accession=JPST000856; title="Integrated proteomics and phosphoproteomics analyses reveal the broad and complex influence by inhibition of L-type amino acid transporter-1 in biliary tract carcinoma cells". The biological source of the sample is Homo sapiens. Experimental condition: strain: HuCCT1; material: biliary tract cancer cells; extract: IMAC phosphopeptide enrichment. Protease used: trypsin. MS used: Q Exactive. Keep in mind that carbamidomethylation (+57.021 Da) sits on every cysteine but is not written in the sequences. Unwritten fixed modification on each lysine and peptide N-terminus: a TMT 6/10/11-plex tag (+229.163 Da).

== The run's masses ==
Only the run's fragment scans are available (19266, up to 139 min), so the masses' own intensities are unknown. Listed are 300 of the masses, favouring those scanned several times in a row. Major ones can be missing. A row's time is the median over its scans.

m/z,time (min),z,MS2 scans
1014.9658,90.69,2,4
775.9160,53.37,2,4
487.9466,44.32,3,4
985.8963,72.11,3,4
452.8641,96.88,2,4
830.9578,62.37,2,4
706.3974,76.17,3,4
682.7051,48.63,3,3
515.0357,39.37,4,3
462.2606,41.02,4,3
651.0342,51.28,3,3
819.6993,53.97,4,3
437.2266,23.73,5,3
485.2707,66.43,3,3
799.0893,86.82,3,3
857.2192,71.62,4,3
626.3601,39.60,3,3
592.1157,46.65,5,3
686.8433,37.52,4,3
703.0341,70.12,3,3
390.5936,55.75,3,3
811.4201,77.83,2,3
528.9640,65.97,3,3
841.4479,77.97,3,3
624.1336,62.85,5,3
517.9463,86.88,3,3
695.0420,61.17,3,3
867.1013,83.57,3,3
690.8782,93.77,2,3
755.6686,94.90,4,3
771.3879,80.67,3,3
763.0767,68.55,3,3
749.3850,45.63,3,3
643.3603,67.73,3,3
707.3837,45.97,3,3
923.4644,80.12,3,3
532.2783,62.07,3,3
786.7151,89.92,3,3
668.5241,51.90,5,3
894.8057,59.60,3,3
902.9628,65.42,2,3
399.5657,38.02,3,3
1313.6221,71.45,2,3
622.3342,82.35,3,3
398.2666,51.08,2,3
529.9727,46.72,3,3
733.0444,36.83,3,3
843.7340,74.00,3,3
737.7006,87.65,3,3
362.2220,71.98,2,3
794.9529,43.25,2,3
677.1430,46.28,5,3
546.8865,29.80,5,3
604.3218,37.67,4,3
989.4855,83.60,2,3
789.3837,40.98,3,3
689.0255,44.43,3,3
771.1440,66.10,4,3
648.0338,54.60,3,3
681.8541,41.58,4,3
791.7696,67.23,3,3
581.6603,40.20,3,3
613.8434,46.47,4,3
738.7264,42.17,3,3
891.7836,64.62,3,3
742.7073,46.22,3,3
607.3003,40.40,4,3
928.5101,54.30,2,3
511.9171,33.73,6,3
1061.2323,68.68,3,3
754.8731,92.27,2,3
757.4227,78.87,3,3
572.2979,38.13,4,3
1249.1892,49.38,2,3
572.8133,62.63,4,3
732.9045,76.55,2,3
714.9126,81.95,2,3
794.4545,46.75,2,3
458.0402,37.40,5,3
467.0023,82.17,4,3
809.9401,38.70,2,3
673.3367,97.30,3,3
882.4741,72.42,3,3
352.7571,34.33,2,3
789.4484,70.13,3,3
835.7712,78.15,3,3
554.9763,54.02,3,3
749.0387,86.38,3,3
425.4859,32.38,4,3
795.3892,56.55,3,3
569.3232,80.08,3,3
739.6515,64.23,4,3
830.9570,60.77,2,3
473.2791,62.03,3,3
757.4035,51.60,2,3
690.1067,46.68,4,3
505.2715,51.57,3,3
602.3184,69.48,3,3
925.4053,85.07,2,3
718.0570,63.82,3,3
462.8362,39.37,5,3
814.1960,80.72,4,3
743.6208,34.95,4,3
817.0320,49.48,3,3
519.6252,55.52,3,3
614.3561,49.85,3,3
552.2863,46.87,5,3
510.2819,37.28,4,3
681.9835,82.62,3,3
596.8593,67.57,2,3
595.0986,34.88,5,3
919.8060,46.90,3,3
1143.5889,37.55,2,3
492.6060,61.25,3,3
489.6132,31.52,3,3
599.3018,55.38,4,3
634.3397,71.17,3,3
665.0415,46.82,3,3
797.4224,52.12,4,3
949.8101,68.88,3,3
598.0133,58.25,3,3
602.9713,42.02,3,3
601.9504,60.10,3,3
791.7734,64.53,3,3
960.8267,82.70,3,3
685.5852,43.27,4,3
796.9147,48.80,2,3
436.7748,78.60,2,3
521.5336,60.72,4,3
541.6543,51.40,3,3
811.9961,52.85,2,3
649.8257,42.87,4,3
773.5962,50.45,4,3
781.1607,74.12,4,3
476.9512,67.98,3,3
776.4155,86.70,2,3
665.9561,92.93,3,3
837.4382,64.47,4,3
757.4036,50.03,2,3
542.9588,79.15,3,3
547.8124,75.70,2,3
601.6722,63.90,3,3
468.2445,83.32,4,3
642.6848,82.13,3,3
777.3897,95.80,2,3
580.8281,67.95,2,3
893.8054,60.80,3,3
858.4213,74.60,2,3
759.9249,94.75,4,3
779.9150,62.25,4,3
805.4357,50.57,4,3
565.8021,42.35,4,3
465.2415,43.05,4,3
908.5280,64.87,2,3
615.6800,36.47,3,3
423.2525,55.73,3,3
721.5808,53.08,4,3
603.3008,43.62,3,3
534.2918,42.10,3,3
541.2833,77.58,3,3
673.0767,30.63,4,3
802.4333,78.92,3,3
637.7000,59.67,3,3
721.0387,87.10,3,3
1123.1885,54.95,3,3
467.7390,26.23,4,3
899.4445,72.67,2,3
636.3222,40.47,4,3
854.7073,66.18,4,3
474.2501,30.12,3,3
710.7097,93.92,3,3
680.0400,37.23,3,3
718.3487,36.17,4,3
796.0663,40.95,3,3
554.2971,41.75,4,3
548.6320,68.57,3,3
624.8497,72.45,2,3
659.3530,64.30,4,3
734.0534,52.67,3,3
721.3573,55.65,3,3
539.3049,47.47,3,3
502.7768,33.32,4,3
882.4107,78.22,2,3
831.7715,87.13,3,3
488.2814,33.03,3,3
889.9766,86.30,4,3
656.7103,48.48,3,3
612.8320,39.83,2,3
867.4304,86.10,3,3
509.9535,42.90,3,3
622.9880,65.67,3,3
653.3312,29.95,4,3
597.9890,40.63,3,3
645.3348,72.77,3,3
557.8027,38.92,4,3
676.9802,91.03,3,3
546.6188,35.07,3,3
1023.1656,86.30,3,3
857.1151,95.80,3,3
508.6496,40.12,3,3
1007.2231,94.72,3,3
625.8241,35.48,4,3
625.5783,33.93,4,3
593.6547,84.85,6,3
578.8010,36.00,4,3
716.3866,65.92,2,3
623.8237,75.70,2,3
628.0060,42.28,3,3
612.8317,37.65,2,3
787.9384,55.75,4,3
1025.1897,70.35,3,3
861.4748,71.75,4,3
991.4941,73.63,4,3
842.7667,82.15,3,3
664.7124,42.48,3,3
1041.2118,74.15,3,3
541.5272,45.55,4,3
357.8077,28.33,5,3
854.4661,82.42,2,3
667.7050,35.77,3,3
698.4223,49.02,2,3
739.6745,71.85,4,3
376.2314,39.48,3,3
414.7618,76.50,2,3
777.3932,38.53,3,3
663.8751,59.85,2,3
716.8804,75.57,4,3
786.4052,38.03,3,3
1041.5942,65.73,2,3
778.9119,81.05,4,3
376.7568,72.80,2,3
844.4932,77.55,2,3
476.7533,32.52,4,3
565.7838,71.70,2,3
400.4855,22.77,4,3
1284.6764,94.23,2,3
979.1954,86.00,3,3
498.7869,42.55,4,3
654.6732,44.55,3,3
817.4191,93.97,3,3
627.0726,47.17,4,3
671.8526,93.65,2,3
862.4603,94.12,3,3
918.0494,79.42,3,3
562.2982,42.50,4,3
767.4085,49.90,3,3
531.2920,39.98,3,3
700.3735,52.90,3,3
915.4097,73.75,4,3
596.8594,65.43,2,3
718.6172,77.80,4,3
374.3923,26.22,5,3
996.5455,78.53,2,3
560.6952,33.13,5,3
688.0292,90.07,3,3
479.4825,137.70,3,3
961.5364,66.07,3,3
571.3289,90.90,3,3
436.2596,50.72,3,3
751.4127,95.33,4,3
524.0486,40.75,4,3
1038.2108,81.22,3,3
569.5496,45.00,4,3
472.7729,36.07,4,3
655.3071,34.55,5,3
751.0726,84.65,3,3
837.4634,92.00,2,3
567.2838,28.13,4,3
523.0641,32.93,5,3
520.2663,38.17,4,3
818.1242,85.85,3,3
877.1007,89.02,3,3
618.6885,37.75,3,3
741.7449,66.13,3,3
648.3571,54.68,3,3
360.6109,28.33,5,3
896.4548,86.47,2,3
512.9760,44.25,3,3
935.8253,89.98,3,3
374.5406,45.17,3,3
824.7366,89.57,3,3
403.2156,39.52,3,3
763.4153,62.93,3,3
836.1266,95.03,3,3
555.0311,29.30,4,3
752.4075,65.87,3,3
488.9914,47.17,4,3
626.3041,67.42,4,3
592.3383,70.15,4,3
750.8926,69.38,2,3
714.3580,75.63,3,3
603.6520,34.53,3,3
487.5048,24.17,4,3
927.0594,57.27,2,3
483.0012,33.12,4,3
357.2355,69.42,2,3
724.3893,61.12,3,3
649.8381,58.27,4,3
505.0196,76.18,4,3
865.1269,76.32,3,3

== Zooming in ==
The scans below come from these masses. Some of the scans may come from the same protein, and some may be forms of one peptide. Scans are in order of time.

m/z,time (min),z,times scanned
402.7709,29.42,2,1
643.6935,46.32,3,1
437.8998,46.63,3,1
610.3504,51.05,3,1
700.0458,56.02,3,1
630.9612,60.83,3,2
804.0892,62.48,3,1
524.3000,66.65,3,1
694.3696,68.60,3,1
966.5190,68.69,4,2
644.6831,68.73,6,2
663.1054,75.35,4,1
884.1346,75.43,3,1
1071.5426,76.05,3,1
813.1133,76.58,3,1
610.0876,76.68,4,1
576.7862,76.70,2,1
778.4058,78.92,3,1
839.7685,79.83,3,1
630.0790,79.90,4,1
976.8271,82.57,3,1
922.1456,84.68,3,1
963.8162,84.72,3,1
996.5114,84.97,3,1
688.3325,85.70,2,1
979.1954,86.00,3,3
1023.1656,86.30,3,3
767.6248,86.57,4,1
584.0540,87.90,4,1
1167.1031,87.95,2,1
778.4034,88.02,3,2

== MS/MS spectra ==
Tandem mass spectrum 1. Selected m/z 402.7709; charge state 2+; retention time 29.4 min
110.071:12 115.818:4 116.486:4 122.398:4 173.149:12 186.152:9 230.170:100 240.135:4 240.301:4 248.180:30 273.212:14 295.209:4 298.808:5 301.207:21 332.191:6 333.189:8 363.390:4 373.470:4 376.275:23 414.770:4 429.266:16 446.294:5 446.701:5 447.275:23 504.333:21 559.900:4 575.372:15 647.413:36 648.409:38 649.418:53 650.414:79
Interpreted peaks: nothing assigned
Top candidate: unassigned

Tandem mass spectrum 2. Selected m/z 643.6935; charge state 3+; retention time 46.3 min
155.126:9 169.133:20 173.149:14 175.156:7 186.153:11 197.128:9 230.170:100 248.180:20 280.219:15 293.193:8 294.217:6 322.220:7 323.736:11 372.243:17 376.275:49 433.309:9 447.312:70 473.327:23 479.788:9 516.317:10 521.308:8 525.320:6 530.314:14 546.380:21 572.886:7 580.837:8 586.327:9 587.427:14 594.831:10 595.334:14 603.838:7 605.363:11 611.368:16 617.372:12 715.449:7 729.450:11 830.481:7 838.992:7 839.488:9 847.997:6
Interpreted peaks:
230.170 → tag ion
294.217 → b1++
322.220 → y4++
372.243 → b3-H3PO4++
376.275 → y1+
447.312 → y2+
479.788 → b6-H3PO4++
530.314 → b7-H3PO4++
546.380 → y3+
587.427 → b1+
594.831 → b8-H3PO4++
595.334 → b8-H3PO4++ isotope
Top candidate: KSS[Phospho]GTGTEPVAK - 75% or KS[Phospho]SGTGTEPVAK - 20%
Source protein: Aftiphilin (AFTPH, Q6ULP2)

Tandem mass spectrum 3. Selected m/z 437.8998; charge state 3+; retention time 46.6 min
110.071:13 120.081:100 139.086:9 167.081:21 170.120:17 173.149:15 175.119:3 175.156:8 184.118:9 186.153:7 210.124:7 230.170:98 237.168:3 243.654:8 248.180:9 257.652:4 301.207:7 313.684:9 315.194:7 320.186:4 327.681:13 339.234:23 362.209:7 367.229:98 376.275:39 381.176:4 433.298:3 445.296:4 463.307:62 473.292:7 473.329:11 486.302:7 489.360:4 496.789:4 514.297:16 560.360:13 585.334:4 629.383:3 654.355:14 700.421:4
Interpreted peaks:
110.071 → immonium H
120.081 → immonium F
184.118 → b1++
230.170 → tag ion
257.652 → b2++
315.194 → y4-H3PO4++
327.681 → b4-H3PO4++
339.234 → a1+
367.229 → b1+
376.275 → y1+
445.296 → y2-H2O+
463.307 → y2+
486.302 → a2+
514.297 → b2+
560.360 → y3+
585.334 → b3+
629.383 → y4-H3PO4+
654.355 → b4-H3PO4+
700.421 → y5-H3PO4+
Top candidate: HFAS[Phospho]PSK - 99%
Source protein: Transcription factor IIIA (GTF3A, Q92664)

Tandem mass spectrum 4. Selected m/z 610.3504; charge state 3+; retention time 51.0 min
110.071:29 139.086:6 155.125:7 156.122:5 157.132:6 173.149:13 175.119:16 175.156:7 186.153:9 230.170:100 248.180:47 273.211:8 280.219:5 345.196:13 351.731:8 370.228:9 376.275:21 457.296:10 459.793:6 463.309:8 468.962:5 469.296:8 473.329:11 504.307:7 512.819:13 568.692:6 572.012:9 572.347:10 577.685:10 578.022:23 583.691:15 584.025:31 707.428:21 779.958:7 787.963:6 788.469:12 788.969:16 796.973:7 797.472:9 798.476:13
Interpreted peaks:
230.170 → tag ion
345.196 → b1+
351.731 → b2++
376.275 → y1+
463.309 → y2+
512.819 → b5-H3PO4++
577.685 → parent-H3PO4+++
707.428 → y4+
Top candidate: DKPRS[Phospho]PFSK - 99%
Source protein: Rab11 family-interacting protein 5 (RAB11FIP5, Q9BXF6)

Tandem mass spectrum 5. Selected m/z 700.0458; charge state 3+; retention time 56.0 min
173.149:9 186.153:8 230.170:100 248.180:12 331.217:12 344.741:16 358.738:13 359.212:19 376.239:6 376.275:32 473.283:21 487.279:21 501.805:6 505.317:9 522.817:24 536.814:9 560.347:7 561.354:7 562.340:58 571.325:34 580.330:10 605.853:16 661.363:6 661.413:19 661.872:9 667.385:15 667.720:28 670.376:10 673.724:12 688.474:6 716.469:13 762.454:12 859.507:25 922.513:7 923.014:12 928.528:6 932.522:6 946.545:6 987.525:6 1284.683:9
Interpreted peaks:
230.170 → tag ion
331.217 → a1+
358.738 → b2++
359.212 → b1+
376.275 → y1+
487.279 → b4++
505.317 → y2+
536.814 → b5++
562.340 → y3+
571.325 → b6-H3PO4++
661.413 → y4+
667.385 → parent-H3PO4+++
667.720 → parent-H3PO4+++ isotope
670.376 → b8-H3PO4++
688.474 → a2+
716.469 → b2+
762.454 → y5+
859.507 → y6+
928.528 → y7-H3PO4+
1284.683 → y10-H3PO4+
Top candidate: EKPCVS[Phospho]PTVGEK - 99%
Source protein: Very large A-kinase anchor protein (CRYBG3, Q68DQ2)

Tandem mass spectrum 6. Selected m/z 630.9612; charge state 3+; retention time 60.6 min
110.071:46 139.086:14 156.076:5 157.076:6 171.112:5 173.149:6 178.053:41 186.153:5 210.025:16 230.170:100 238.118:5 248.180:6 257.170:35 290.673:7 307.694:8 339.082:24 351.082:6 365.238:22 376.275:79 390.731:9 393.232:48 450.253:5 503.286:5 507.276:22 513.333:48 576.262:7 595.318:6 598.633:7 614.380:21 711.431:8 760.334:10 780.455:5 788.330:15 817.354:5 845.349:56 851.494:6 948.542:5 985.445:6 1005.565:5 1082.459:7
Interpreted peaks:
110.071 → immonium H
230.170 → tag ion
257.170 → y2++
307.694 → y3++
376.275 → y1+
513.333 → y2+
614.380 → y3+
711.431 → y4+
1082.459 → b7-H3PO4+
Top candidate: S[Phospho]QS[Phospho]PM[Oxidation]FPPTHK - 90%
Source protein: Spermatogenesis-associated protein 31C1 (SPATA31C1, P0DKV0) (or a close relative)

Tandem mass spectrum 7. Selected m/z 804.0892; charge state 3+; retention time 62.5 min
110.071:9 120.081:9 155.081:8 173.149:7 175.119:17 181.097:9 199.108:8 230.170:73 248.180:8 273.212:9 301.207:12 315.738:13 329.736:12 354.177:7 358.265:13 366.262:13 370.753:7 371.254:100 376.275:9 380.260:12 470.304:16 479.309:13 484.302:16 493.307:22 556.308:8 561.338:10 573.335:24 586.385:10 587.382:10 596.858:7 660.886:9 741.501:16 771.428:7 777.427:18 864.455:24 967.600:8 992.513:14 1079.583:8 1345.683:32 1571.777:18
Interpreted peaks:
120.081 → immonium F
155.081 → internal PG
175.119 → y1+
181.097 → internal PT-H2O
199.108 → internal PT
230.170 → tag ion
273.212 → a1+
301.207 → b1+
329.736 → b2++
354.177 → internal PGAQ
371.254 → b3-H3PO4++
484.302 → b5-H3PO4++
556.308 → y5-NH3+
561.338 → b7-H3PO4++
573.335 → y5+
596.858 → b8-H3PO4++
660.886 → b9-H3PO4++
741.501 → b3-H3PO4+
771.428 → parent-H3PO4+++
777.427 → y7+
864.455 → y8+
967.600 → b5-H3PO4+
992.513 → y9+
1345.683 → y13+
1571.777 → y15+
Top candidate: AKT[Phospho]PEPGAQQSGFPTLSR - 99%
Source protein: Zinc finger protein 408 (ZNF408, Q9H9D4)

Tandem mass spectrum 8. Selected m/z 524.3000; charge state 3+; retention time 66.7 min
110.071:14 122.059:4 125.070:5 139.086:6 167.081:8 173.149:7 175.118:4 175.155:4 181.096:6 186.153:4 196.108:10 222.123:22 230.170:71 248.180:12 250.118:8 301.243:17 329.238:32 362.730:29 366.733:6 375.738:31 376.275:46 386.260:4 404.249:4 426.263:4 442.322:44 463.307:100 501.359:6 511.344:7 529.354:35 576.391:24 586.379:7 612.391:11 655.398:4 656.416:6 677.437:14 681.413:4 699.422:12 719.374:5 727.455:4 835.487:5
Interpreted peaks:
230.170 → tag ion
301.243 → a1+
329.238 → b1+
376.275 → y1+
442.322 → b2+
463.307 → y2+
501.359 → a3+
511.344 → b3-H2O+
529.354 → b3+
576.391 → y3+
612.391 → b4-H2O+
677.437 → y4+
699.422 → b5-H3PO4+
Top candidate: VLSTS[Phospho]PTISK - 80% or VLST[Phospho]SPTISK - 15%
Source protein: IQ domain-containing protein E (IQCE, Q6IPM2)

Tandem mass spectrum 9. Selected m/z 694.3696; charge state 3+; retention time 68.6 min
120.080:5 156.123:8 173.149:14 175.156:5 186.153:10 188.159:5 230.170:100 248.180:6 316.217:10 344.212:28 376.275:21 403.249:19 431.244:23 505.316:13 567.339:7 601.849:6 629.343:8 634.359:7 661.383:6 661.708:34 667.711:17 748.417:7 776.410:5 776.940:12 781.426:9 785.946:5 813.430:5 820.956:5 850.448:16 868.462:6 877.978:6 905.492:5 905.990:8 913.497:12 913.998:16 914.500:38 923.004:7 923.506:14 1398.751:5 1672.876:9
Interpreted peaks:
120.080 → immonium F
230.170 → tag ion
316.217 → a1+
344.212 → b1+
376.275 → y1+
403.249 → a2+
431.244 → b2+
505.316 → y2+
567.339 → b6++
601.849 → b7-H3PO4++
629.343 → b4+
634.359 → y3+
661.708 → parent-H3PO4+++
748.417 → a5+
776.410 → b5+
776.940 → y9-H3PO4++
781.426 → y4+
850.448 → y5-H3PO4+
Top candidate: NSPTFKS[Phospho]FEEK - 99%
Source protein: a variant or close relative of Isoform 3 of Tumor protein D54 (TPD52L2, O43399-3)

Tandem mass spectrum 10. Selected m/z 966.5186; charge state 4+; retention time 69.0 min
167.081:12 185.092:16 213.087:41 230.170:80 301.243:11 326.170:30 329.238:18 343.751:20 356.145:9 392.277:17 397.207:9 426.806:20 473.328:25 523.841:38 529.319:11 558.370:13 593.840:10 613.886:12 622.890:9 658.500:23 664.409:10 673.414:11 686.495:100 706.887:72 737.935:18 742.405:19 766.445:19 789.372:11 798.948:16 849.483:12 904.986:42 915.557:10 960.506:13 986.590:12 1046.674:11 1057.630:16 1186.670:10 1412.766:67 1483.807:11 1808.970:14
Interpreted peaks:
167.081 → internal PS-H2O
185.092 → internal PS
213.087 → internal PD
230.170 → tag ion
301.243 → a1+
326.170 → internal PDL
329.238 → b1+
343.751 → b2++
356.145 → internal PEE
392.277 → b3++
397.207 → internal PDLA
473.328 → y2+
523.841 → b6-H3PO4++
529.319 → y8++
593.840 → y9++
622.890 → b8-H3PO4++
658.500 → a2+
673.414 → b9-H3PO4++
686.495 → b2+
706.887 → y11++
737.935 → b10-H3PO4++
742.405 → y12++
766.445 → b11-H3PO4++
798.948 → y13++
904.986 → y15++
915.557 → y6+
960.506 → y16-NH3++
986.590 → y7+
1046.674 → b6-H3PO4+
1057.630 → y8+
1186.670 → y9+
1412.766 → y11+
1483.807 → y12+
1808.970 → y15+
Top candidate: VKPPPS[Phospho]PTTEGPSLQPDLAPEEAAGTQRPK - 98%
Source protein: PALM2-AKAP2 fusion protein (PALM2AKAP2, Q9Y2D5)

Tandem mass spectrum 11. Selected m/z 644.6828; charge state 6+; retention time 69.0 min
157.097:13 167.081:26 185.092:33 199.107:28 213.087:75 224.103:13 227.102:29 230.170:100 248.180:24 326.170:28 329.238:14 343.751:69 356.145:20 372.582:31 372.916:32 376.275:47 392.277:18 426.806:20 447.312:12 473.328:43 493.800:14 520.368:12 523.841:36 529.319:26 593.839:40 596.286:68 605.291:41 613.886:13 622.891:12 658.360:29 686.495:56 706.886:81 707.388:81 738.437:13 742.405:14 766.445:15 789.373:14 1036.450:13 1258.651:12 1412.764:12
The same neutral mass as scan 10, in a different charge state and at about the same time. The peaks in common include scan 10's b2++, b3++, y2+, y8++, y9++, y11+, y11++ and y12++.
Interpreted peaks:
157.097 → internal PS-CO
167.081 → internal PS-H2O
185.092 → internal PS
199.107 → internal PT
213.087 → internal PD
227.102 → internal PE
230.170 → tag ion
326.170 → internal PDL
329.238 → b1+
343.751 → b2++
356.145 → internal PEE
376.275 → y1+
392.277 → b3++
473.328 → y2+
493.800 → y7++
523.841 → b6-H3PO4++
529.319 → y8++
593.839 → y9++
622.891 → b8-H3PO4++
658.360 → y10++
686.495 → b2+
706.886 → y11++
707.388 → y11++ isotope
742.405 → y12++
766.445 → b11-H3PO4++
1412.764 → y11+
Top candidate: VKPPPS[Phospho]PTTEGPSLQPDLAPEEAAGTQRPK - 90%
Source protein: PALM2-AKAP2 fusion protein (PALM2AKAP2, Q9Y2D5)

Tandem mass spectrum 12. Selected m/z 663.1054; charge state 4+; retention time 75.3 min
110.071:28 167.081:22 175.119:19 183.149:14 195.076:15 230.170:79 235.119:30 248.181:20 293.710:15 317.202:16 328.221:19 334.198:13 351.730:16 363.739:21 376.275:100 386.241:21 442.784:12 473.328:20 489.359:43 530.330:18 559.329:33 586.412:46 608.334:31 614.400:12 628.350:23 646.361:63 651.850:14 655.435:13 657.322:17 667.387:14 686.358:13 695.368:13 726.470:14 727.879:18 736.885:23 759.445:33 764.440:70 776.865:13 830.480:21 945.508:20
Interpreted peaks:
110.071 → immonium H
175.119 → y1+
230.170 → tag ion
334.198 → y5++
351.730 → b2++
386.241 → b3-H3PO4++
442.784 → b4-H3PO4++
530.330 → y4+
608.334 → b7-H3PO4++
651.850 → b8-H3PO4++
657.322 → b7++
667.387 → y5+
695.368 → b9-H3PO4++
764.440 → y6+
Top candidate: KDS[Phospho]LESDSSTAIIPHELIR - 95%
Source protein: Suppressor of fused homolog (SUFU, Q9UMX1)

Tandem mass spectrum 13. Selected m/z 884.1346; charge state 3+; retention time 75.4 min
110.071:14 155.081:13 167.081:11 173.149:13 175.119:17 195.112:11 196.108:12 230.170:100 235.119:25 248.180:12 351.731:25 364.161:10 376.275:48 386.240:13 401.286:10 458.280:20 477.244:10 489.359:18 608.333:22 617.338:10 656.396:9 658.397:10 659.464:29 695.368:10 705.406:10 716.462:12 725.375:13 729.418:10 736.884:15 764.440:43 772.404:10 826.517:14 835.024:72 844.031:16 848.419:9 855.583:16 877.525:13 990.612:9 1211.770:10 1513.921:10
Interpreted peaks:
110.071 → immonium H
175.119 → y1+
230.170 → tag ion
351.731 → b2++
364.161 → internal PHE
386.240 → b3-H3PO4++
401.286 → y3+
477.244 → internal IPHE
608.333 → b7-H3PO4++
695.368 → b9-H3PO4++
764.440 → y6+
877.525 → y7+
990.612 → y8+
Top candidate: KDS[Phospho]LESDSSTAIIPHELIR at M+1 - 85% or KDSLES[Phospho]DSSTAIIPHELIR at M+1 - 5%
Source protein: Suppressor of fused homolog (SUFU, Q9UMX1)

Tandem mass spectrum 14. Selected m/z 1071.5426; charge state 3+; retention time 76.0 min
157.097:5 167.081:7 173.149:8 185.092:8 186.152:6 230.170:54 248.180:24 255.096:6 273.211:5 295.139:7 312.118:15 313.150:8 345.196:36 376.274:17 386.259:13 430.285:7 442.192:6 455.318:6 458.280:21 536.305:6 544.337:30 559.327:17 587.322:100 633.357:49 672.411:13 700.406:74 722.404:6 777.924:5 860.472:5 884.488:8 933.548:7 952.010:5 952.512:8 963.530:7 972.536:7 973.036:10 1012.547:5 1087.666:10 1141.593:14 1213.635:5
Interpreted peaks:
157.097 → internal PS-CO
167.081 → internal PS-H2O
185.092 → internal PS
230.170 → tag ion
295.139 → internal PSQ-H2O
313.150 → internal PSQ
345.196 → b1+
376.274 → y1+
430.285 → a2+
442.192 → internal PSQE
455.318 → internal PK
458.280 → b2+
536.305 → y2+
544.337 → y5++
559.327 → a3+
587.322 → b3+
633.357 → y3+
672.411 → a4+
700.406 → b4+
722.404 → y9-H3PO4++
884.488 → b6+
952.010 → y13-H3PO4++
952.512 → y13-H3PO4++ isotope
1012.547 → b7+
1087.666 → y5+
1141.593 → b8+
Top candidate: DLELPSQEAPSFQGTES[Phospho]PKPCK - 75% or DLELPSQEAPSFQGT[Phospho]ESPKPCK - 20%
Source protein: Inactive rhomboid protein 2 (RHBDF2, Q6PJF5)

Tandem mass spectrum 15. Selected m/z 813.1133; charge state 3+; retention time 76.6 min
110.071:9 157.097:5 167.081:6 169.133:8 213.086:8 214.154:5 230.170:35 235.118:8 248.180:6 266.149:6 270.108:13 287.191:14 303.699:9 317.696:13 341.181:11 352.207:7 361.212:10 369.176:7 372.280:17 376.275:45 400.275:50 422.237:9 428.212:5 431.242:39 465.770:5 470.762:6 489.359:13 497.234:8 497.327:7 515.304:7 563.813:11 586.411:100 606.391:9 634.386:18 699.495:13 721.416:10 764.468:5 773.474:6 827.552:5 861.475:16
Interpreted peaks:
110.071 → immonium H
157.097 → internal GV
213.086 → internal PD
230.170 → tag ion
235.118 → internal PH
270.108 → internal PDG
287.191 → b1+
317.696 → b4++
352.207 → b5-H2O++
361.212 → b5++
369.176 → internal PDGV
372.280 → a2+
376.275 → y1+
400.275 → b2+
431.242 → b7-H3PO4++
489.359 → y2+
497.234 → internal PDGVQ
497.327 → b3+
586.411 → y3+
606.391 → a4+
634.386 → b4+
699.495 → y4+
721.416 → b5+
827.552 → y5+
861.475 → b7-H3PO4+
Top candidate: GIPHSAS[Phospho]PVSPDGVQIPLK - 98%
Source protein: Inactive rhomboid protein 2 (RHBDF2, Q6PJF5)

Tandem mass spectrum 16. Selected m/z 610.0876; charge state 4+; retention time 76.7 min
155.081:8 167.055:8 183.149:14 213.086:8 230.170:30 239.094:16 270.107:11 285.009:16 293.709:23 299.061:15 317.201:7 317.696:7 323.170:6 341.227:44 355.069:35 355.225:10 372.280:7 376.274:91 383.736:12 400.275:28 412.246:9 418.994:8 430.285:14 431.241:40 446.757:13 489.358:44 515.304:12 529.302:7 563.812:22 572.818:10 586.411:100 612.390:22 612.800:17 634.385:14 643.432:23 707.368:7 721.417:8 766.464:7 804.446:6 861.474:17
The same neutral mass as scan 15, at another charge and at about the same time. Recurring here: that scan's b2+, b4+, b4++, b5+, y1+, y2+ and y3+.
Interpreted peaks:
213.086 → internal PD
230.170 → tag ion
270.107 → internal PDG
293.709 → y3++
317.696 → b4++
372.280 → a2+
376.274 → y1+
400.275 → b2+
431.241 → b7-H3PO4++
489.358 → y2+
529.302 → b9-H3PO4++
572.818 → b10-H3PO4++
586.411 → y3+
612.800 → b10-H2O++
634.385 → b4+
707.368 → b13-H3PO4++
721.417 → b5+
861.474 → b7-H3PO4+
Top candidate: GIPHSAS[Phospho]PVSPDGVQIPLK - 98%
Source protein: Inactive rhomboid protein 2 (RHBDF2, Q6PJF5)

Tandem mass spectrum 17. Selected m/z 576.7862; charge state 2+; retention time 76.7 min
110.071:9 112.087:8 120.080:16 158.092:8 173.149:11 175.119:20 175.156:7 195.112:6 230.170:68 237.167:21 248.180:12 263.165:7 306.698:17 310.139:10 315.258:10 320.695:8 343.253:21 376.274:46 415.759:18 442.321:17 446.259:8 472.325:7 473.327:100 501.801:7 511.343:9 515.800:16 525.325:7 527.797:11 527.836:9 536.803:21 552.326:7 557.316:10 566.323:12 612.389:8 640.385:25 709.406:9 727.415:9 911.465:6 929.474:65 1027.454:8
Interpreted peaks:
112.087 → immonium R-NH3
120.080 → immonium F
158.092 → y1-NH3+
175.119 → y1+
230.170 → tag ion
446.259 → b2-H3PO4+
527.797 → parent-H3PO4++
Top candidate: S[Phospho]FLFSSR - 70% or SFLFS[Phospho]SR - 10% or SFLFSS[Phospho]R - 10%
Source protein: MOB kinase activator 1A (MOB1A, Q9H8S9)

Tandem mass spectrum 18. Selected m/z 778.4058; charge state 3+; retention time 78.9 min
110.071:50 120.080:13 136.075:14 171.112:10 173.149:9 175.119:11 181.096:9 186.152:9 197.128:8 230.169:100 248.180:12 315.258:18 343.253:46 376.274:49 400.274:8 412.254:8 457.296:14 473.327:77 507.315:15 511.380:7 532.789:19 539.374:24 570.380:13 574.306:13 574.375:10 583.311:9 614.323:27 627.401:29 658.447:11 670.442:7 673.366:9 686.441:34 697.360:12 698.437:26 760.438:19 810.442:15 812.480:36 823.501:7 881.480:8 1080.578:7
Interpreted peaks:
175.119 → y1+
230.169 → tag ion
400.274 → b2+
457.296 → b3+
570.380 → b4+
614.323 → y6+
627.401 → b5+
670.442 → a6+
697.360 → y7-H3PO4+
698.437 → b6+
810.442 → y8-H3PO4+
812.480 → b7+
881.480 → y9-H3PO4+
1080.578 → y11-H3PO4+
Top candidate: GLGLGANLTEAQALT[Phospho]PTGPSR - 95%
Source protein: G-patch domain and KOW motifs-containing protein (GPKOW, Q92917)

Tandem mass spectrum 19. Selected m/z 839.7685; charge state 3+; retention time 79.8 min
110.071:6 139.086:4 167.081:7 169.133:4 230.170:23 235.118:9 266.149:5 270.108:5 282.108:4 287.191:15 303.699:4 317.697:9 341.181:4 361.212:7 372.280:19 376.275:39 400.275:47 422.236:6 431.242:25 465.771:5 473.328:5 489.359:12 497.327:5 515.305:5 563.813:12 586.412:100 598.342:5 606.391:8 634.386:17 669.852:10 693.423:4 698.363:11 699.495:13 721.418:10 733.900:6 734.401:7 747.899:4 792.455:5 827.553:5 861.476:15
Compared with scan 16, the neutral mass is about 79.96 Da heavier. The peaks in common include that scan's b2+, b4+, b4++, b5+, y1+, y2+ and y3+.
Interpreted peaks:
110.071 → immonium H
230.170 → tag ion
235.118 → internal PH
270.108 → internal PDG
287.191 → b1+
317.697 → b4++
361.212 → b5++
372.280 → a2+
376.275 → y1+
400.275 → b2+
431.242 → b7-H3PO4++
489.359 → y2+
497.327 → b3+
586.412 → y3+
606.391 → a4+
634.386 → b4+
693.423 → a5+
699.495 → y4+
721.418 → b5+
792.455 → b6+
827.553 → y5+
861.476 → b7-H3PO4+
Top candidate: GIPHSAS[Phospho]PVS[Phospho]PDGVQIPLK - 99%
Source protein: Inactive rhomboid protein 2 (RHBDF2, Q6PJF5)

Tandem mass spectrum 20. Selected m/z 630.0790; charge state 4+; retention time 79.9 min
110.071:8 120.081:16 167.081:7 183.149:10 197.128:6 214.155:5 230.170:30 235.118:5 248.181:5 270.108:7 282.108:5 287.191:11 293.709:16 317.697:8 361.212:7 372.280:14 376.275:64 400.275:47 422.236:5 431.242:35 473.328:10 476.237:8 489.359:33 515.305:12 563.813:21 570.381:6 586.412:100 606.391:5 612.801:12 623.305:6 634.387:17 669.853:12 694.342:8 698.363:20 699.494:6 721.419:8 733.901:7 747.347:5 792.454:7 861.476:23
The same neutral mass as scan 19, at another charge and at about the same time. The peaks in common include that scan's b4++, b5+, b5++, b6+, y1+, y2+, y3+ and y4+.
Interpreted peaks:
110.071 → immonium H
197.128 → internal PV
230.170 → tag ion
235.118 → internal PH
270.108 → internal PDG
287.191 → b1+
293.709 → y3++
317.697 → b4++
361.212 → b5++
372.280 → a2+
376.275 → y1+
400.275 → b2+
431.242 → b7-H3PO4++
489.359 → y2+
586.412 → y3+
606.391 → a4+
612.801 → b10-H3PO4++
634.387 → b4+
699.494 → y4+
721.419 → b5+
747.347 → b13-H3PO4++
792.454 → b6+
861.476 → b7-H3PO4+
Top candidate: GIPHSAS[Phospho]PVS[Phospho]PDGVQIPLK - 99%
Source protein: Inactive rhomboid protein 2 (RHBDF2, Q6PJF5)

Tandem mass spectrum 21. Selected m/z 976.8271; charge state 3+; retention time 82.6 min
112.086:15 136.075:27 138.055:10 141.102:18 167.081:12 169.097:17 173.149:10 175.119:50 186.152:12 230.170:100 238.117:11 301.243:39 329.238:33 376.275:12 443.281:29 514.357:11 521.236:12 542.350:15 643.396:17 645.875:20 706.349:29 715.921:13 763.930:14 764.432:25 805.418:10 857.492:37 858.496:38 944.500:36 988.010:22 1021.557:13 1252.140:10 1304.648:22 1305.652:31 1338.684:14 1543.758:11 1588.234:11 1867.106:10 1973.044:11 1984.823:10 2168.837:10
Interpreted peaks:
112.086 → immonium R-NH3
136.075 → immonium Y
141.102 → internal PA-CO
169.097 → internal PA
175.119 → y1+
230.170 → tag ion
301.243 → a1+
329.238 → b1+
443.281 → b2+
514.357 → a3+
521.236 → y4-NH3+
542.350 → b3+
643.396 → b4+
706.349 → y6+
763.930 → b12-H3PO4++
764.432 → b12-H3PO4++ isotope
805.418 → y7+
857.492 → b6+
858.496 → b6+ isotope
1304.648 → y12+
1305.652 → y12+ isotope
Top candidate: VNVTVDYIRPAS[Phospho]PATETVPAFSER - 85%
Source protein: Staphylococcal nuclease domain-containing protein 1 (SND1, Q7KZF4)

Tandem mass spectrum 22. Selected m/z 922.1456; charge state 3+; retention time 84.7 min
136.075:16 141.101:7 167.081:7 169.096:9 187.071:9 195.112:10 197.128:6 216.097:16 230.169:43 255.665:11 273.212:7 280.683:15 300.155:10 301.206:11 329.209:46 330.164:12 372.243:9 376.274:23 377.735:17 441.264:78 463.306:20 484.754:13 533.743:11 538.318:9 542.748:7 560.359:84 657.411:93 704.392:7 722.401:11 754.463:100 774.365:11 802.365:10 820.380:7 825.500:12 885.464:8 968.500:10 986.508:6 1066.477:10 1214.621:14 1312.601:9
Interpreted peaks:
136.075 → immonium Y
141.101 → internal AP-CO
169.096 → internal AP
187.071 → internal GE
195.112 → internal PP
216.097 → internal SQ
230.169 → tag ion
273.212 → a1+
280.683 → y3++
300.155 → internal LGE
301.206 → b1+
329.209 → y4++
330.164 → internal TLD
372.243 → b2+
376.274 → y1+
377.735 → y5++
441.264 → b3-H3PO4+
463.306 → y2+
538.318 → b4-H3PO4+
560.359 → y3+
657.411 → y4+
722.401 → b6-H3PO4+
754.463 → y5+
802.365 → b6-H2O+
820.380 → b6+
825.500 → y6+
885.464 → b7-H3PO4+
986.508 → b8-H3PO4+
1066.477 → b8-H2O+
1214.621 → b10-H3PO4+
1312.601 → b10+
Top candidate: AAS[Phospho]PPSYTLDLGESQLAPPPSK - 99%
Source protein: Striatin-interacting protein 2 (STRIP2, Q9ULQ0)

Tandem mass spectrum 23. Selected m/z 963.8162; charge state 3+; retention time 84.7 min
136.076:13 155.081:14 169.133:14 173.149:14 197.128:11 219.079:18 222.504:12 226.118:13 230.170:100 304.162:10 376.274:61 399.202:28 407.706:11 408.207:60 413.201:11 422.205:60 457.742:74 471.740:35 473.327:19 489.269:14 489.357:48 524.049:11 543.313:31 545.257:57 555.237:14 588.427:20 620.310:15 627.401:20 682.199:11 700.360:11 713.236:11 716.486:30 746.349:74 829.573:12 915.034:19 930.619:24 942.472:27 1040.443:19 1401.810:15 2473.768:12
Interpreted peaks:
230.170 → tag ion
376.274 → y1+
399.202 → internal AVMP
489.357 → y2+
588.427 → y3+
620.310 → b4+
716.486 → y4+
746.349 → b6-H3PO4+
829.573 → y5+
930.619 → y6+
942.472 → b8-H3PO4+
1040.443 → b8+
1401.810 → y11+
Top candidate: STSDGS[Phospho]PVM[Oxidation]AVMPGTTDTIQVLK - 70% or STSDGS[Phospho]PVMAVM[Oxidation]PGTTDTIQVLK - 20%
Source protein: Endoribonuclease Dicer (DICER1, Q9UPY3)

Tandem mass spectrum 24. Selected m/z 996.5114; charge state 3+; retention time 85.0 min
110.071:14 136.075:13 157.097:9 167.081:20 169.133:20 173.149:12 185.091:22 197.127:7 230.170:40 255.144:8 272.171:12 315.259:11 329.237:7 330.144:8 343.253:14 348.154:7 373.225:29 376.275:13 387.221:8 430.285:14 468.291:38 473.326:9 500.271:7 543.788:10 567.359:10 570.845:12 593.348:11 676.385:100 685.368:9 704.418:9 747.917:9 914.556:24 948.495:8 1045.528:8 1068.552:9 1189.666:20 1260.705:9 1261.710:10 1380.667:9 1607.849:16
Interpreted peaks:
110.071 → immonium H
136.075 → immonium Y
157.097 → internal SP-CO
167.081 → internal SP-H2O
169.133 → internal PV-CO
185.091 → internal SP
197.127 → internal PV
230.170 → tag ion
255.144 → y2-NH3+
272.171 → y2+
315.259 → a1+
330.144 → internal PSY-H2O
343.253 → b1+
348.154 → internal PSY
430.285 → b2+
468.291 → y4+
567.359 → y5+
593.348 → b3+
676.385 → b4-H3PO4+
704.418 → y6+
914.556 → y8+
1189.666 → y11+
1260.705 → y12+
1261.710 → y12+ isotope
1380.667 → b10+
1607.849 → y15+
Top candidate: ISYT[Phospho]PPESPVPSYASSTPLHVPVPR - 98%
Source protein: Transcription factor ETV6 (ETV6, P41212)

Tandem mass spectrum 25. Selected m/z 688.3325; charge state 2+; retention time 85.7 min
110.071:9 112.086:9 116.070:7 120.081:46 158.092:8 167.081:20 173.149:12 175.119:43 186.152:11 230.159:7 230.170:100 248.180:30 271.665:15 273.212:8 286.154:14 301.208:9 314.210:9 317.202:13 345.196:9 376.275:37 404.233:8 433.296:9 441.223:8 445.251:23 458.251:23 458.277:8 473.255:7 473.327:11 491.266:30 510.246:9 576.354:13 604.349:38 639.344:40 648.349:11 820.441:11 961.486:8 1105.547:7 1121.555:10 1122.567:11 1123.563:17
Interpreted peaks:
112.086 → immonium R-NH3
120.081 → immonium F
158.092 → y1-NH3+
175.119 → y1+
230.170 → tag ion
317.202 → b1+
404.233 → b2+
441.223 → y3-NH3+
458.251 → y3+
473.255 → b3-H2O+
491.266 → b3+
576.354 → a4+
604.349 → b4+
639.344 → parent-H3PO4++
820.441 → b6-H3PO4+
961.486 → y8-H3PO4+
Top candidate: SSSLFS[Phospho]PWR - 99%
Source protein: Vasculin-like protein 1 (GPBP1L1, Q9HC44)

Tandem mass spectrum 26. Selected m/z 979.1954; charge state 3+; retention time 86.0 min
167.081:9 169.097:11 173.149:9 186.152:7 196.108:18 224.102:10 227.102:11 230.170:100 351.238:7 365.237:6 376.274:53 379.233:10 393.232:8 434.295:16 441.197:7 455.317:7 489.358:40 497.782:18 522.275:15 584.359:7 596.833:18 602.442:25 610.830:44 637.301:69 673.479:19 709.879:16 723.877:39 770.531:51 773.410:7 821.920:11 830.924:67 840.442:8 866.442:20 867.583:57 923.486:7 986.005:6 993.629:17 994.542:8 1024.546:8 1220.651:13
Interpreted peaks:
169.097 → internal PA
227.102 → internal PE
230.170 → tag ion
365.237 → a1+
376.274 → y1+
379.233 → internal PPAL
393.232 → b1+
434.295 → y6++
441.197 → internal PEVD
455.317 → internal KP
489.358 → y2+
497.782 → b4++
522.275 → b2+
584.359 → internal KPE
602.442 → y3+
610.830 → b6++
637.301 → b3+
673.479 → y4+
723.877 → b8++
770.531 → y5+
773.410 → b9++
821.920 → b10-H2O++
830.924 → b10++
866.442 → b11++
867.583 → y6+
986.005 → b14-H3PO4++
993.629 → y8-H3PO4+
1220.651 → b6+
Top candidate: YEDKPEPEVDALGS[Phospho]PPALLK - 99%
Source protein: Very large A-kinase anchor protein (CRYBG3, Q68DQ2)

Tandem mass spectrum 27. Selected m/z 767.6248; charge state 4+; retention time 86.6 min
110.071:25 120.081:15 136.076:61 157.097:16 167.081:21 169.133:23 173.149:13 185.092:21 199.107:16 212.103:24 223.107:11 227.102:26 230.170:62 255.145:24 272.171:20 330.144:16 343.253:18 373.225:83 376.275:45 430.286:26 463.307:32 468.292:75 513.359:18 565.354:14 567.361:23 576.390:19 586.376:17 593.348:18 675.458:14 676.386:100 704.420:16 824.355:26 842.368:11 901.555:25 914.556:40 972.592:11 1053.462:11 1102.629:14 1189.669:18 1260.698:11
Relative to scan 24, this peptide measures about 79.96 Da heavier. Recurring here: that scan's b3+, y2+, y4+, y5+, y6+, y8+, y11+ and y12+.
Interpreted peaks:
110.071 → immonium H
136.076 → immonium Y
157.097 → internal PS-CO
167.081 → internal PS-H2O
185.092 → internal PS
199.107 → internal TP
227.102 → internal PE
230.170 → tag ion
255.145 → y2-NH3+
272.171 → y2+
343.253 → b1+
430.286 → b2+
468.292 → y4+
565.354 → a3+
567.361 → y5+
593.348 → b3+
676.386 → b4-H3PO4+
704.420 → y6+
914.556 → y8+
1102.629 → y10+
1189.669 → y11+
1260.698 → y12+
Top candidate: ISYT[Phospho]PPES[Phospho]PVPSYASSTPLHVPVPR - 70% or ISYT[Phospho]PPESPVPS[Phospho]YASSTPLHVPVPR - 15% or ISYT[Phospho]PPESPVPSY[Phospho]ASSTPLHVPVPR - 5%
Source protein: Transcription factor ETV6 (ETV6, P41212)

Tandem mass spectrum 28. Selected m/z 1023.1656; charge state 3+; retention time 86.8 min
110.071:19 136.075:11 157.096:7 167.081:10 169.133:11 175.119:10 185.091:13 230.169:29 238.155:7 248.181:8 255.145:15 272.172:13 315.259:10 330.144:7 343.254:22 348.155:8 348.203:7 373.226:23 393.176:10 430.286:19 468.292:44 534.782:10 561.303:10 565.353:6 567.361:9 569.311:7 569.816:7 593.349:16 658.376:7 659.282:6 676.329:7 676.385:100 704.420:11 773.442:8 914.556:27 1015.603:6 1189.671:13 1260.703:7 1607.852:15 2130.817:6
Compared with scan 24, this peptide measures about 79.96 Da heavier. Shared peaks include that scan's y2+, y4+, y5+, y6+, y8+, y11+, y12+ and y15+.
Interpreted peaks:
110.071 → immonium H
136.075 → immonium Y
157.096 → internal PS-CO
167.081 → internal PS-H2O
175.119 → y1+
185.091 → internal PS
230.169 → tag ion
255.145 → y2-NH3+
272.172 → y2+
315.259 → a1+
330.144 → internal PSY-H2O
343.254 → b1+
348.155 → internal PSY
348.203 → internal PLH
430.286 → b2+
468.292 → y4+
565.353 → a3+
567.361 → y5+
593.349 → b3+
676.385 → b4-H3PO4+
704.420 → y6+
773.442 → b5-H3PO4+
914.556 → y8+
1015.603 → y9+
1189.671 → y11+
1260.703 → y12+
1607.852 → y15+
Top candidate: ISYT[Phospho]PPES[Phospho]PVPSYASSTPLHVPVPR - 98%
Source protein: Transcription factor ETV6 (ETV6, P41212)

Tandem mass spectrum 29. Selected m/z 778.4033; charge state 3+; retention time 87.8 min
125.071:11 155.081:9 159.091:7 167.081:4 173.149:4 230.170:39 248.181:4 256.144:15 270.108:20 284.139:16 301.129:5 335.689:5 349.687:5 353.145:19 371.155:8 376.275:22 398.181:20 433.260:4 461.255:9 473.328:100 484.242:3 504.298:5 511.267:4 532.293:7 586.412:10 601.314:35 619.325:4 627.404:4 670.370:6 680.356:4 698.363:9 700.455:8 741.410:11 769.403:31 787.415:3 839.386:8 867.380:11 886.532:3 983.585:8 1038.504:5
Interpreted peaks:
155.081 → internal PG
159.091 → immonium W
230.170 → tag ion
256.144 → internal PW-CO
270.108 → internal PGD
284.139 → internal PW
301.129 → internal WN
371.155 → internal PGDT
376.275 → y1+
398.181 → internal PWN
433.260 → a3+
461.255 → b3+
473.328 → y2+
484.242 → internal PGDTL
504.298 → a4+
511.267 → internal LPWN
532.293 → b4+
586.412 → y3+
601.314 → b5-H3PO4+
698.363 → b6-H3PO4+
700.455 → y4+
769.403 → b7-H3PO4+
839.386 → a7+
867.380 → b7+
886.532 → y5+
983.585 → y6+
1038.504 → b10-H3PO4+
Top candidate: SGSAS[Phospho]PAPGDTLPWNLPK - 98%
Source protein: Isoform 6 of Dystonin (DST, Q03001-11)

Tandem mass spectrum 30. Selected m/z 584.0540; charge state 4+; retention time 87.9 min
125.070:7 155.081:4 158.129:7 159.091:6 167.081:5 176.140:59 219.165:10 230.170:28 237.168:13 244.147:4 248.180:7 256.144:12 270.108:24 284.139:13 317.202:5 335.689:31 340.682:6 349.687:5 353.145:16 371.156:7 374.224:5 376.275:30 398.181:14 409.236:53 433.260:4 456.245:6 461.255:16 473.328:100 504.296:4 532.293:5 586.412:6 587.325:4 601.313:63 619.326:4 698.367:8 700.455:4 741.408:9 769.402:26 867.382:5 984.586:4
The same neutral mass as scan 29, at another charge and at about the same time. The peaks in common include that scan's b3+, b4+, b7+, y1+, y2+, y3+ and y4+.
Interpreted peaks:
155.081 → internal PG
159.091 → immonium W
230.170 → tag ion
237.168 → y2++
256.144 → internal PW-CO
270.108 → internal PGD
284.139 → internal PW
317.202 → b1+
371.156 → internal PGDT
374.224 → b2+
376.275 → y1+
398.181 → internal PWN
433.260 → a3+
461.255 → b3+
473.328 → y2+
504.296 → a4+
532.293 → b4+
586.412 → y3+
601.313 → b5-H3PO4+
698.367 → b6-H3PO4+
700.455 → y4+
769.402 → b7-H3PO4+
867.382 → b7+
Top candidate: SGSAS[Phospho]PAPGDTLPWNLPK - 98%
Source protein: Isoform 6 of Dystonin (DST, Q03001-11)

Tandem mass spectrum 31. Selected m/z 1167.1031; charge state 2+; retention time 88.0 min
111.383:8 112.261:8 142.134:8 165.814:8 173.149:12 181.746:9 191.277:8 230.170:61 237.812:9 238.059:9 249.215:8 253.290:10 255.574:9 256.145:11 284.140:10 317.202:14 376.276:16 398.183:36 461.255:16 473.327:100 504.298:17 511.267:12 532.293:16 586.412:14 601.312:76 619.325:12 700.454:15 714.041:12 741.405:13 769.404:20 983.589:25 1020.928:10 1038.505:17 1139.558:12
The same neutral mass as scan 29, at another charge and at about the same time. The peaks in common include that scan's b3+, b4+, y1+, y2+, y3+, y4+ and y6+.
Interpreted peaks:
230.170 → tag ion
256.145 → internal PW-CO
284.140 → internal PW
317.202 → b1+
376.276 → y1+
398.183 → internal PWN
461.255 → b3+
473.327 → y2+
504.298 → a4+
511.267 → internal LPWN
532.293 → b4+
586.412 → y3+
601.312 → b5-H3PO4+
700.454 → y4+
769.404 → b7-H3PO4+
983.589 → y6+
1038.505 → b10-H3PO4+
1139.558 → b11-H3PO4+
Top candidate: SGSAS[Phospho]PAPGDTLPWNLPK - 90% or SGSASPAPGDT[Phospho]LPWNLPK - 5%
Source protein: Isoform 6 of Dystonin (DST, Q03001-11)

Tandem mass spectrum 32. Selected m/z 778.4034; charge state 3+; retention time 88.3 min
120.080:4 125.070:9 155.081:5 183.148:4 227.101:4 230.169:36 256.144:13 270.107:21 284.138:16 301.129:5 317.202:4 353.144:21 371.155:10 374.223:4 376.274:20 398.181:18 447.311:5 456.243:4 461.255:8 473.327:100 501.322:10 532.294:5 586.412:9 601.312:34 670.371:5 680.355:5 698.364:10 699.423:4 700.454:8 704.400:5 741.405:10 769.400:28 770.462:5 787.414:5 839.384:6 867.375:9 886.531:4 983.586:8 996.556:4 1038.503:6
Same precursor as scan 29. Shared peaks include that scan's b4+, b7+, y1+, y2+, y3+, y4+, y5+ and y6+.
Interpreted peaks:
155.081 → internal PG
230.169 → tag ion
256.144 → internal PW-CO
270.107 → internal PGD
284.138 → internal PW
301.129 → internal WN
317.202 → b1+
371.155 → internal PGDT
374.223 → b2+
376.274 → y1+
398.181 → internal PWN
461.255 → b3+
473.327 → y2+
532.294 → b4+
586.412 → y3+
601.312 → b5-H3PO4+
698.364 → b6-H3PO4+
700.454 → y4+
769.400 → b7-H3PO4+
839.384 → a7+
867.375 → b7+
886.531 → y5+
983.586 → y6+
1038.503 → b10-H3PO4+
Top candidate: SGSAS[Phospho]PAPGDTLPWNLPK - 98%
Source protein: Isoform 6 of Dystonin (DST, Q03001-11)

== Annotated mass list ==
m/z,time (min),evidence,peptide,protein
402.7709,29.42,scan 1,not assigned,-
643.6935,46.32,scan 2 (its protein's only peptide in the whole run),KSS[Phospho]GTGTEPVAK (site uncertain),AFTPH (rests on one peptide)
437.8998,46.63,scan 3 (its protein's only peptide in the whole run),HFAS[Phospho]PSK,GTF3A (rests on one peptide)
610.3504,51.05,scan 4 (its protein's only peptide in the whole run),DKPRS[Phospho]PFSK,RAB11FIP5 (rests on one peptide)
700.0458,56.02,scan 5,EKPCVS[Phospho]PTVGEK,CRYBG3
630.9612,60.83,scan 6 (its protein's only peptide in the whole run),S[Phospho]QS[Phospho]PM[Oxidation]FPPTHK,SPATA31C1 (or a close relative) (rests on one peptide)
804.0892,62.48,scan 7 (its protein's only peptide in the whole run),AKT[Phospho]PEPGAQQSGFPTLSR,ZNF408 (rests on one peptide)
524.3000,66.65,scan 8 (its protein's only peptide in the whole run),VLSTS[Phospho]PTISK (site uncertain),IQCE (rests on one peptide)
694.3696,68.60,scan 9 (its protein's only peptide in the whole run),NSPTFKS[Phospho]FEEK,a variant or close relative of TPD52L2 (rests on one peptide)
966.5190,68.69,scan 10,VKPPPS[Phospho]PTTEGPSLQPDLAPEEAAGTQRPK,PALM2AKAP2
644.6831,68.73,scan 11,VKPPPS[Phospho]PTTEGPSLQPDLAPEEAAGTQRPK,PALM2AKAP2
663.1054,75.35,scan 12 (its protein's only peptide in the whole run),KDS[Phospho]LESDSSTAIIPHELIR,SUFU (rests on one peptide)
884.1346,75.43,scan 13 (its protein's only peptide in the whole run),KDS[Phospho]LESDSSTAIIPHELIR at M+1 (site uncertain),SUFU (rests on one peptide)
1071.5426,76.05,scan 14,DLELPSQEAPSFQGTES[Phospho]PKPCK (site uncertain),RHBDF2
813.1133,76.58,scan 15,GIPHSAS[Phospho]PVSPDGVQIPLK,RHBDF2
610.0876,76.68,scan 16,GIPHSAS[Phospho]PVSPDGVQIPLK,RHBDF2
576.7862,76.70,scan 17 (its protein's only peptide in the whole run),S[Phospho]FLFSSR (site uncertain),MOB1A (rests on one peptide)
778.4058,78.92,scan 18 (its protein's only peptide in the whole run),GLGLGANLTEAQALT[Phospho]PTGPSR,GPKOW (rests on one peptide)
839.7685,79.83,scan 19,GIPHSAS[Phospho]PVS[Phospho]PDGVQIPLK,RHBDF2
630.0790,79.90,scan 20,GIPHSAS[Phospho]PVS[Phospho]PDGVQIPLK,RHBDF2
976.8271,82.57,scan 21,VNVTVDYIRPAS[Phospho]PATETVPAFSER,SND1
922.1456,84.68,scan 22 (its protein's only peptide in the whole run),AAS[Phospho]PPSYTLDLGESQLAPPPSK,STRIP2 (rests on one peptide)
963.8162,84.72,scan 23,STSDGS[Phospho]PVM[Oxidation]AVMPGTTDTIQVLK (site uncertain),DICER1
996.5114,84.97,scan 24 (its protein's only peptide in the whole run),ISYT[Phospho]PPESPVPSYASSTPLHVPVPR,ETV6 (rests on one peptide)
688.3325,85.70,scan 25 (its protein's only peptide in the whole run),SSSLFS[Phospho]PWR,GPBP1L1 (rests on one peptide)
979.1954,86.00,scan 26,YEDKPEPEVDALGS[Phospho]PPALLK,CRYBG3
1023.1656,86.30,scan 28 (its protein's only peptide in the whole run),ISYT[Phospho]PPES[Phospho]PVPSYASSTPLHVPVPR,ETV6 (rests on one peptide)
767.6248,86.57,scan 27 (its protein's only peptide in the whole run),ISYT[Phospho]PPES[Phospho]PVPSYASSTPLHVPVPR (site uncertain),ETV6 (rests on one peptide)
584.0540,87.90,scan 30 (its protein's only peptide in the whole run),SGSAS[Phospho]PAPGDTLPWNLPK,DST (rests on one peptide)
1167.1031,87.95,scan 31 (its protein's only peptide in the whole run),SGSAS[Phospho]PAPGDTLPWNLPK (site uncertain),DST (rests on one peptide)
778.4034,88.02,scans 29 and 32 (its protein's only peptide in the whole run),SGSAS[Phospho]PAPGDTLPWNLPK,DST (rests on one peptide)

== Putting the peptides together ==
- Scans 5 and 26: 2 peptides of Very large A-kinase anchor protein (CRYBG3, Q68DQ2). These scans cover residues 918-937 and 1275-1286 of its 2970 residues.
- Scans 14, 15, 16, 19 and 20: 2 peptides of Inactive rhomboid protein 2 (RHBDF2, Q6PJF5). These scans cover residues 161-182 and 319-337 of its 856 residues.